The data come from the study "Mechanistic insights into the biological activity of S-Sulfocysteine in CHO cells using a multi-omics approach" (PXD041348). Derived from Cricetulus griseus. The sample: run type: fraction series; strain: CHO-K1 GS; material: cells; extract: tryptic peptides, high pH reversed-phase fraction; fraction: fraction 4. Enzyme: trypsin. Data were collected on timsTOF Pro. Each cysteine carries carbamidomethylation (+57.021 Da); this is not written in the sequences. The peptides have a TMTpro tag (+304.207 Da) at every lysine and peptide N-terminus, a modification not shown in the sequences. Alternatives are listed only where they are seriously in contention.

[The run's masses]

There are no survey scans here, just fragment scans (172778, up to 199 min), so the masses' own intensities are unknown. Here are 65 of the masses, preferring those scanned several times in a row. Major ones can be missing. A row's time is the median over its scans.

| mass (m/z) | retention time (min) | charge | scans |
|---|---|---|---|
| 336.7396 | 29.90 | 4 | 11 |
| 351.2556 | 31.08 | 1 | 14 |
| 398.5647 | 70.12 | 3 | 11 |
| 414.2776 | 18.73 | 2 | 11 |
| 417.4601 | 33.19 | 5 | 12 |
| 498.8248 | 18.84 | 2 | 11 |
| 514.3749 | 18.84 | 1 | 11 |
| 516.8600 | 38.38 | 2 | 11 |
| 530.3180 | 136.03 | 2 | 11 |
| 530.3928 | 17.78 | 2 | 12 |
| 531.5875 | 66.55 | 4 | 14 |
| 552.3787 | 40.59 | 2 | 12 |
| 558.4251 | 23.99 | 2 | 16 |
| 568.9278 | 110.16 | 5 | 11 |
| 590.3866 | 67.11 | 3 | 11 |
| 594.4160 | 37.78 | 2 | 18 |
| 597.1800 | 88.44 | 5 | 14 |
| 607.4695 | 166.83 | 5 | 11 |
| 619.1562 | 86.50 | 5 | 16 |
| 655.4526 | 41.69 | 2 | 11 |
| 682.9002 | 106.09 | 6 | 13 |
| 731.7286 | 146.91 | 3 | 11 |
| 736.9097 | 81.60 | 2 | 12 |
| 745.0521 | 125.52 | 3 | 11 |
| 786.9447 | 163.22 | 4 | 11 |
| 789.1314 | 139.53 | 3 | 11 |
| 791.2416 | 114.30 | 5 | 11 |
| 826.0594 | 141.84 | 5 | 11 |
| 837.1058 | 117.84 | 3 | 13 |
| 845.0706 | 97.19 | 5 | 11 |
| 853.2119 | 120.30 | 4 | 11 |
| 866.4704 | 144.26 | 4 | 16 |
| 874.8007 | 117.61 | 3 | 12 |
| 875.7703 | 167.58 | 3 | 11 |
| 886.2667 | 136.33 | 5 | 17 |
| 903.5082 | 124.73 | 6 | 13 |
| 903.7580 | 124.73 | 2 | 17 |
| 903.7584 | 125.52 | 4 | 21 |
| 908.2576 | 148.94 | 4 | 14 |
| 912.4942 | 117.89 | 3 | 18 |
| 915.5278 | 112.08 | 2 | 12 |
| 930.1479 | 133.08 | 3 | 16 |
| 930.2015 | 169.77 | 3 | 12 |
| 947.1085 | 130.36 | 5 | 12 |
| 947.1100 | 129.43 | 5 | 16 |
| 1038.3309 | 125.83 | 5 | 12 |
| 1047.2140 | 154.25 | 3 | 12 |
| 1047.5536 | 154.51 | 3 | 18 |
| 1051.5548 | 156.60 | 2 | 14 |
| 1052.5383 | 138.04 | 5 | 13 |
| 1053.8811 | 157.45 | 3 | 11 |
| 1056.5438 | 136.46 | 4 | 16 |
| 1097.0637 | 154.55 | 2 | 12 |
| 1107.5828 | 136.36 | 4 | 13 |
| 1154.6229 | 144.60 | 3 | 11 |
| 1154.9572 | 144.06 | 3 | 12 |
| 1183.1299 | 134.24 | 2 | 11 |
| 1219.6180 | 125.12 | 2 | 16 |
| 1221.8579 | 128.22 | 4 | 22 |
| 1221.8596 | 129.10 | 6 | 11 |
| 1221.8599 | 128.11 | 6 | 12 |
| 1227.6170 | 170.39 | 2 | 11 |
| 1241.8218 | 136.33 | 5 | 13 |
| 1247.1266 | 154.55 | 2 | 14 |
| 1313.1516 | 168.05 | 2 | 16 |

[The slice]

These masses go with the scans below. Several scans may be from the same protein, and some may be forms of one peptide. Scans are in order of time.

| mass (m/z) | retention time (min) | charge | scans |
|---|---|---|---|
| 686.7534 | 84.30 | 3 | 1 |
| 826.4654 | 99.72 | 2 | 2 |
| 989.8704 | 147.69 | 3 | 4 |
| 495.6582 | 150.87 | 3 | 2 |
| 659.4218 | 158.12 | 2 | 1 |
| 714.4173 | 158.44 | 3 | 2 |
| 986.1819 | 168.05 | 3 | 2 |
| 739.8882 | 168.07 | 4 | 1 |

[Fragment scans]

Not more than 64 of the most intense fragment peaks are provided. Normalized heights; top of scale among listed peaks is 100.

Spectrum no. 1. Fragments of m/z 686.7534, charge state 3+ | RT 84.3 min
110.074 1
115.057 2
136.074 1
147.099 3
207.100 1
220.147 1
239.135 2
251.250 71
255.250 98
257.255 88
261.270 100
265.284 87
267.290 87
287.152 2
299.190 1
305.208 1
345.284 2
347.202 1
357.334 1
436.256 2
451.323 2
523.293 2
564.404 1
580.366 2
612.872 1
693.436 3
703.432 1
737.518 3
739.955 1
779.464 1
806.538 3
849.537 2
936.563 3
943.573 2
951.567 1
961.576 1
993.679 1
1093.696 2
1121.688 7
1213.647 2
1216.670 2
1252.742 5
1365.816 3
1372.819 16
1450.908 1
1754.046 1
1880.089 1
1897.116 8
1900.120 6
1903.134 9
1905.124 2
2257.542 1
Peptide call: KQQQMLLEK (very likely)
From: Kanadaptin (Slc4a1ap, G3GW95)
Matched peaks: 451.323 [y1]; 580.366 [y2]; 693.436 [y3]; 806.538 [y4]; 737.518 [b1]; 1121.688 [b4]; 1252.742 [b5]; 1365.816 [b6]; 739.955 [b7^2]; 1093.696 [a4]

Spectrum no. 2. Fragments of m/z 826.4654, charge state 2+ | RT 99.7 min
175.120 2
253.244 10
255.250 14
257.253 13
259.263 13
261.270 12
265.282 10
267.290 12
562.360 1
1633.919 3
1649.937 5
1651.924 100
Peptide call: SAVTSGVQSVLGSR (toss-up)
From: Perilipin (H671_5g15172, A0A061I1Y6), if the peptide is right
Matched peaks: 175.120 [y1]; 562.360 [b3]; 1651.924 [prec]

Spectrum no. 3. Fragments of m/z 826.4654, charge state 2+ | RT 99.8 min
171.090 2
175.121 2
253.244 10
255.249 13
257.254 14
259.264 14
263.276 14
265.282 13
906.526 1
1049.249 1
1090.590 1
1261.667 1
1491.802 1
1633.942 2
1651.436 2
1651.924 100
Peptide call: SAVTSGVQSVLGSR (toss-up)
From: Perilipin (H671_5g15172, A0A061I1Y6), if the peptide is right
Matched peaks: 175.121 [y1]; 1090.590 [y11]; 906.526 [b7]; 1651.924 [prec]

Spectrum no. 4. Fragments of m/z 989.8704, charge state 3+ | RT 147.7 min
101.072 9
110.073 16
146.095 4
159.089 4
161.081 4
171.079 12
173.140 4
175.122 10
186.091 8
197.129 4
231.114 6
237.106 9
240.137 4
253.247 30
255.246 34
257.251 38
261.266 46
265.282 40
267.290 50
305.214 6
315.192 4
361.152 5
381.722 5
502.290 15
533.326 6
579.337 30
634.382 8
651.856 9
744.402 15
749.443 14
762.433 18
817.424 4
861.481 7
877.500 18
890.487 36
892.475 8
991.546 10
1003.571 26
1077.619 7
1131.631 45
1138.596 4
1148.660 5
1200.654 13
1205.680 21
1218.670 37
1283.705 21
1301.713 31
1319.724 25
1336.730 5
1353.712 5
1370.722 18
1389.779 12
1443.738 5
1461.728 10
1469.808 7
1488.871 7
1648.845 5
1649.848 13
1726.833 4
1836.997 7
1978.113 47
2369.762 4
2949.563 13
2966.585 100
Peptide call: DITQQLQSTCVALGASIQGLPGHIR (near certain)
From: Perilipin (H671_5g15172, A0A061I1Y6)
Matched peaks: 175.122 [y1]; 579.337 [y5]; 749.443 [y7]; 877.500 [y8]; 1077.619 [y10]; 1148.660 [y11]; 1205.680 [y12]; 1389.779 [y14]; 1488.871 [y15]; 1836.997 [y18]; 533.326 [b2]; 634.382 [b3]; 762.433 [b4]; 890.487 [b5]; 1003.571 [b6]; 1131.631 [b7]; 1218.670 [b8]; 1319.724 [b9]; 1649.848 [b12]; 1200.654 [b8-H2O]; 1301.713 [b9-H2O]; 1461.728 [b10-H2O]; 361.152 [internal TCV]; 101.072 [immonium Q]; 110.073 [immonium H]; 305.214 [tag ion]

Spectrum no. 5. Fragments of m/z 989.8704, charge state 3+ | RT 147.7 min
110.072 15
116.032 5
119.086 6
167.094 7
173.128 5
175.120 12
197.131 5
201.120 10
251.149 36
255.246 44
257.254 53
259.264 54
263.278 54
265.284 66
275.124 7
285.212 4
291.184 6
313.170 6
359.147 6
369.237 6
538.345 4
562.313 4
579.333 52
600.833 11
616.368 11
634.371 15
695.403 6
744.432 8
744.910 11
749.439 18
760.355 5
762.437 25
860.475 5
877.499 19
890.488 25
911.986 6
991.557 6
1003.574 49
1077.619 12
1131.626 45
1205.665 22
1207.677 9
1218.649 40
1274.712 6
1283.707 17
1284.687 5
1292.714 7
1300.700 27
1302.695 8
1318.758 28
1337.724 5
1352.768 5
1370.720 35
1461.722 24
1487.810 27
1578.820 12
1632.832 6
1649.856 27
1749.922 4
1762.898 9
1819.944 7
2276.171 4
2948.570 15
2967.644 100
Same precursor as scan 4 and at about the same time. Shared peaks include scan 4's b8, b12, y1, y5, y7, y8, y10 and y12.
Peptide call: DITQQLQSTCVALGASIQGLPGHIR (near certain)
From: Perilipin (H671_5g15172, A0A061I1Y6)
Matched peaks: 175.120 [y1]; 579.333 [y5]; 749.439 [y7]; 877.499 [y8]; 1077.619 [y10]; 1205.665 [y12]; 1318.758 [y13]; 695.403 [y14^2]; 1749.922 [y17]; 1274.712 [y24^2]; 634.371 [b3]; 762.437 [b4]; 890.488 [b5]; 1003.574 [b6]; 1131.626 [b7]; 1218.649 [b8]; 1578.820 [b11]; 1649.856 [b12]; 1762.898 [b13]; 1819.944 [b14]; 2276.171 [b19]; 562.313 [y5-NH3]; 860.475 [y8-NH3]; 616.368 [b3-H2O]; 744.432 [b4-H2O]; 1302.695 [b9-NH3]; 1461.722 [b10-H2O]; 1632.832 [b12-NH3]; 251.149 [internal HI]; 110.072 [immonium H]

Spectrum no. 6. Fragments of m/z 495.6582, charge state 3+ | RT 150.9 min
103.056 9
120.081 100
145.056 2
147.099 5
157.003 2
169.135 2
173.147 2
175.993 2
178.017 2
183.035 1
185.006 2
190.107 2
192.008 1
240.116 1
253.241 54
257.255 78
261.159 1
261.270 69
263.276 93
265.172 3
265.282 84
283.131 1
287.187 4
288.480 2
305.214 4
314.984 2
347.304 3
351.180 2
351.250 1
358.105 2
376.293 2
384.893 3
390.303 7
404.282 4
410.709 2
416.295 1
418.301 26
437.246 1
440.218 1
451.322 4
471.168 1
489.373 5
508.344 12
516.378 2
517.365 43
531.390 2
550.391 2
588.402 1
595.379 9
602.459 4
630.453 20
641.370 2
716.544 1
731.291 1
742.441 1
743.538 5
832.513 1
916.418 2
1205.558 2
Peptide call: LVLIFSGK (toss-up); or LVLLFSGK (toss-up)
From: Ubiquilin-like protein (LOC100761223, A0A061I8D2)
Matched peaks, assuming the first: 451.322 [y1]; 508.344 [y2]; 595.379 [y3]; 742.441 [y4]; 418.301 [b1]; 517.365 [b2]; 630.453 [b3]; 743.538 [b4]; 390.303 [a1]; 489.373 [a2]; 602.459 [a3]; 120.081 [immonium F]; 305.214 [tag ion]

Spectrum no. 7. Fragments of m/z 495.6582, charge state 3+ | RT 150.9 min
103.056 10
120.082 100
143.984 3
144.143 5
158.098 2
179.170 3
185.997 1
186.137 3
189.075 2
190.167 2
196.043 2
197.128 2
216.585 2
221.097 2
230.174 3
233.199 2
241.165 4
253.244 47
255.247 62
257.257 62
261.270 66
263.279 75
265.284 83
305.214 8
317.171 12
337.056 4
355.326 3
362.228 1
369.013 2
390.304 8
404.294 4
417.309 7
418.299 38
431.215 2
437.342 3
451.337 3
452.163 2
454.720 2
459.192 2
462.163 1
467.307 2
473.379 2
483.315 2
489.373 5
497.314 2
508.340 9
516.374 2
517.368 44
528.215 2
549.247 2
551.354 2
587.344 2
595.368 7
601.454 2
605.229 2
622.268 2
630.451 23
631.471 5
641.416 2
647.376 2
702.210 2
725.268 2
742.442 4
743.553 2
Peptide call: LVLIFSGK (toss-up); or LVLLFSGK (toss-up)
From: Ubiquilin-like protein (LOC100761223, A0A061I8D2)
Matched peaks, assuming the first: 508.340 [y2]; 595.368 [y3]; 742.442 [y4]; 418.299 [b1]; 517.368 [b2]; 630.451 [b3]; 390.304 [a1]; 489.373 [a2]; 120.082 [immonium F]; 305.214 [tag ion]

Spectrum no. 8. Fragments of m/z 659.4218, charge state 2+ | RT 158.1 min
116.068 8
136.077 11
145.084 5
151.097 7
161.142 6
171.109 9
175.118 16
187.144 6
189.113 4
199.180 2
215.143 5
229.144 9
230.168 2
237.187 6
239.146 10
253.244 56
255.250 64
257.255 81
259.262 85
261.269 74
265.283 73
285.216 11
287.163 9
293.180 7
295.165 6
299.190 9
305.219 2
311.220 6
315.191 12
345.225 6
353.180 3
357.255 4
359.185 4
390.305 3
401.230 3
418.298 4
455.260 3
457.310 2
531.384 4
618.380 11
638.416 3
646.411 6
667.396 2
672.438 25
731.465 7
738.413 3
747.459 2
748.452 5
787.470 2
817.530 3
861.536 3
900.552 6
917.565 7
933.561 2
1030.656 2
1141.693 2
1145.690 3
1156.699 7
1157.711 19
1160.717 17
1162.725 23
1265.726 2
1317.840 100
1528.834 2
Peptide call: ILDTLGLLR (very likely)
From: Kanadaptin (Slc4a1ap, G3GW95)
Matched peaks: 175.118 [y1]; 672.438 [y6]; 787.470 [y7]; 900.552 [y8]; 418.298 [b1]; 531.384 [b2]; 646.411 [b3]; 747.459 [b4]; 917.565 [b6]; 1030.656 [b7]; 390.305 [a1]; 1317.840 [prec]

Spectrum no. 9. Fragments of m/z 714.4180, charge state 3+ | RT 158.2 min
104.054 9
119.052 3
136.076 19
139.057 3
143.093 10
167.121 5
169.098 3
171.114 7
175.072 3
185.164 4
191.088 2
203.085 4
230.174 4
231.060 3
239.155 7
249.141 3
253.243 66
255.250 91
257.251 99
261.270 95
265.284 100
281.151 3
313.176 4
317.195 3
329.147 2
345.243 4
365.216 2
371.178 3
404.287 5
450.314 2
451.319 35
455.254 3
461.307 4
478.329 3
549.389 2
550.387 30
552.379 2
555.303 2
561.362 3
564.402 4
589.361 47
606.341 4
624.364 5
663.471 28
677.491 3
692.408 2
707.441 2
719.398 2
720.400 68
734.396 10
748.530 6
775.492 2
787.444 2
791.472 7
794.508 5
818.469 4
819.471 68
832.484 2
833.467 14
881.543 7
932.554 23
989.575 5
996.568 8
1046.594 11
Peptide call: VGQMVIGGVDSMLVK (near certain)
From: Perilipin (H671_5g15172, A0A061I1Y6)
Matched peaks: 451.319 [y1]; 550.387 [y2]; 663.471 [y3]; 794.508 [y4]; 881.543 [y5]; 996.568 [y6]; 461.307 [b2]; 589.361 [b3]; 720.400 [b4]; 819.471 [b5]; 932.554 [b6]; 989.575 [b7]; 1046.594 [b8]; 561.362 [a3]; 692.408 [a4]; 791.472 [a5]; 329.147 [internal GGVD]; 104.054 [immonium M]

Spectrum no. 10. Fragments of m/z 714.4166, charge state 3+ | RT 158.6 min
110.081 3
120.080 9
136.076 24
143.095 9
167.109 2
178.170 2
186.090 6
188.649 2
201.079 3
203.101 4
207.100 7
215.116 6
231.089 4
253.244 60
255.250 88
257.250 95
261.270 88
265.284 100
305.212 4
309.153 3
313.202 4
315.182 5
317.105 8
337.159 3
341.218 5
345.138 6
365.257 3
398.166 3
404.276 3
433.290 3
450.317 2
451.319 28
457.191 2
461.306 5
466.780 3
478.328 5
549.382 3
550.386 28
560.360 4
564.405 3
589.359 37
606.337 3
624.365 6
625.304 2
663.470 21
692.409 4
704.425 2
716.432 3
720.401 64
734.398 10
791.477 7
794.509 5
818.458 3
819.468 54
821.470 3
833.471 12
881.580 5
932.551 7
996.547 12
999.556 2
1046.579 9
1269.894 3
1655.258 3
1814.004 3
Same precursor as scan 9 and at about the same time. Shared peaks include scan 9's b3, b4, b5, b6, y1, y2, y3 and y4.
Peptide call: VGQMVIGGVDSMLVK (near certain)
From: Perilipin (H671_5g15172, A0A061I1Y6)
Matched peaks: 451.319 [y1]; 550.386 [y2]; 663.470 [y3]; 794.509 [y4]; 461.306 [b2]; 589.359 [b3]; 720.401 [b4]; 819.468 [b5]; 932.551 [b6]; 692.409 [a4]; 791.477 [a5]; 305.212 [tag ion]

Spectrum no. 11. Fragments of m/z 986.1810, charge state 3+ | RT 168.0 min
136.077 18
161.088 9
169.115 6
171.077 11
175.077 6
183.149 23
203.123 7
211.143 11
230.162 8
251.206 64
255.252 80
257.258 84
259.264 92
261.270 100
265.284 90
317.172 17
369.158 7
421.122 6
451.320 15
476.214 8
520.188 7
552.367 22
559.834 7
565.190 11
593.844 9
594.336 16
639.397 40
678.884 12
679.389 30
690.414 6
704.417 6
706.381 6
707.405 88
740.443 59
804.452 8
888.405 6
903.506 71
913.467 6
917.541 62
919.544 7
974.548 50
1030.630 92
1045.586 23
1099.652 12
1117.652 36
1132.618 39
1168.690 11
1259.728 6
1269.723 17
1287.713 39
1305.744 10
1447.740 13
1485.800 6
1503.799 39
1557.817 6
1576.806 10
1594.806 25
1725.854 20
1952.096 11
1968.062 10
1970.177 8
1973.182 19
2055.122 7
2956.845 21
Peptide call: MASLPLISSTCEMVSAAYTSTK (near certain)
From: Perilipin (H671_5g15172, A0A061I1Y6)
Matched peaks: 451.320 [y1]; 552.367 [y2]; 639.397 [y3]; 740.443 [y4]; 903.506 [y5]; 974.548 [y6]; 1045.586 [y7]; 1132.618 [y8]; 707.405 [b4]; 804.452 [b5]; 917.541 [b6]; 1030.630 [b7]; 1117.652 [b8]; 1305.744 [b10]; 1594.806 [b12]; 1725.854 [b13]; 1099.652 [b8-H2O]; 1287.713 [b10-H2O]; 1447.740 [b11-H2O]; 1576.806 [b12-H2O]; 183.149 [internal LP-CO]; 211.143 [internal LP]; 421.122 [internal CEM]; 520.188 [internal CEMV]; 136.077 [immonium Y]

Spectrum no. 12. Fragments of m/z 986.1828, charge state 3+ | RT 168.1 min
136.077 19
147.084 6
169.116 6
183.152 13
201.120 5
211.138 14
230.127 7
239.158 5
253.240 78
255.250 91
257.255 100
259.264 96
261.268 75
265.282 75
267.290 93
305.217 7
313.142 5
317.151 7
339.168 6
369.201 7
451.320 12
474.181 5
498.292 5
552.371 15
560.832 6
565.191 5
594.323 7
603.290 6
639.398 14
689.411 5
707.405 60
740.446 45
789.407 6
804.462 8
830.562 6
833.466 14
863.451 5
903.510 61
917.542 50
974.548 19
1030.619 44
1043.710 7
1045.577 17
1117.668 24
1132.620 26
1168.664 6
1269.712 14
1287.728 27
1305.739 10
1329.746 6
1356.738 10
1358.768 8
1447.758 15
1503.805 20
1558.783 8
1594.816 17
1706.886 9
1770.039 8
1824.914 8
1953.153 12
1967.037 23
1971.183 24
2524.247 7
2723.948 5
The same precursor as scan 11 and at about the same time. The peaks in common include scan 11's y1, y2, y3, y4, y5, y6, y7 and y8.
Peptide call: MASLPLISSTCEMVSAAYTSTK (near certain)
From: Perilipin (H671_5g15172, A0A061I1Y6)
Matched peaks: 451.320 [y1]; 552.371 [y2]; 639.398 [y3]; 740.446 [y4]; 903.510 [y5]; 974.548 [y6]; 1045.577 [y7]; 1132.620 [y8]; 594.323 [b3]; 707.405 [b4]; 804.462 [b5]; 917.542 [b6]; 1030.619 [b7]; 1117.668 [b8]; 1305.739 [b10]; 1594.816 [b12]; 1824.914 [b14]; 1287.728 [b10-H2O]; 1447.758 [b11-H2O]; 498.292 [internal PLISS]; 136.077 [immonium Y]

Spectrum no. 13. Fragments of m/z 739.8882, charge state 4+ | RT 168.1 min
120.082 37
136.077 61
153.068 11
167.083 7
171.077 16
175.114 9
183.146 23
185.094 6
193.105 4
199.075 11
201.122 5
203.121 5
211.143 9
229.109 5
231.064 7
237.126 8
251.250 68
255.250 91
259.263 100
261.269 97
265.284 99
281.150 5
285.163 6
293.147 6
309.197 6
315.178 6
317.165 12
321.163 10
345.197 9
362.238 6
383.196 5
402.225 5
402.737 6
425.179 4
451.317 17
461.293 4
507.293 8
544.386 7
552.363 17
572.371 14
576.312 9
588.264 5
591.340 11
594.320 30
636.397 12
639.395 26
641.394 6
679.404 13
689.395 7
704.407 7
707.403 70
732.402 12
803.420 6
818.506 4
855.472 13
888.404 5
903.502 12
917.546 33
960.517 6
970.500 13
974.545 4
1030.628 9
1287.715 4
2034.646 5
Same neutral mass as scan 11, in a different charge state and at about the same time. Shared peaks include that scan's b4, b6, b7, y1, y2, y3, y5 and y6.
Peptide call: MASLPLISSTCEMVSAAYTSTK (very likely)
From: Perilipin (H671_5g15172, A0A061I1Y6)
Matched peaks: 451.317 [y1]; 552.363 [y2]; 639.395 [y3]; 903.502 [y5]; 974.545 [y6]; 507.293 [b2]; 594.320 [b3]; 707.403 [b4]; 917.546 [b6]; 1030.628 [b7]; 576.312 [b3-H2O]; 689.395 [b4-H2O]; 1287.715 [b10-H2O]; 679.404 [a4]; 136.077 [immonium Y]

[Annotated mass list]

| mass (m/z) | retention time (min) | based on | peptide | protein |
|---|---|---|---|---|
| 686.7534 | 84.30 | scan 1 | KQQQMLLEK | Slc4a1ap |
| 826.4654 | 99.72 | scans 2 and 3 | SAVTSGVQSVLGSR (uncertain) | Perilipin (A0A061I1Y6), if the peptide is right |
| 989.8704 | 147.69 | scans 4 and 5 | DITQQLQSTCVALGASIQGLPGHIR | Perilipin (A0A061I1Y6) |
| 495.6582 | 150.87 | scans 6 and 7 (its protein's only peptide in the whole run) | LVLIFSGK (I or L uncertain) | Ubiquilin-like protein (A0A061I8D2) (rests on one peptide) |
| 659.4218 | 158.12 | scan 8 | ILDTLGLLR | Slc4a1ap |
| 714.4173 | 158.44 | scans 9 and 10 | VGQMVIGGVDSMLVK | Perilipin (A0A061I1Y6) |
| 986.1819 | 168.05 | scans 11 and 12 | MASLPLISSTCEMVSAAYTSTK | Perilipin (A0A061I1Y6) |
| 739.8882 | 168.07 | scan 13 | MASLPLISSTCEMVSAAYTSTK | Perilipin (A0A061I1Y6) |

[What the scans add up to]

- Scans 1 and 8: 2 peptides of Kanadaptin (Slc4a1ap, G3GW95). These scans cover residues 243-251 and 383-391 of its 742 residues.
- Scans 4, 5, 9, 10, 11, 12 and 13: 3 peptides of Perilipin (H671_5g15172, A0A061I1Y6). These scans cover residues 55-76, 211-225 and 362-386 of its 466 residues. Scans 2 and 3 may belong here too.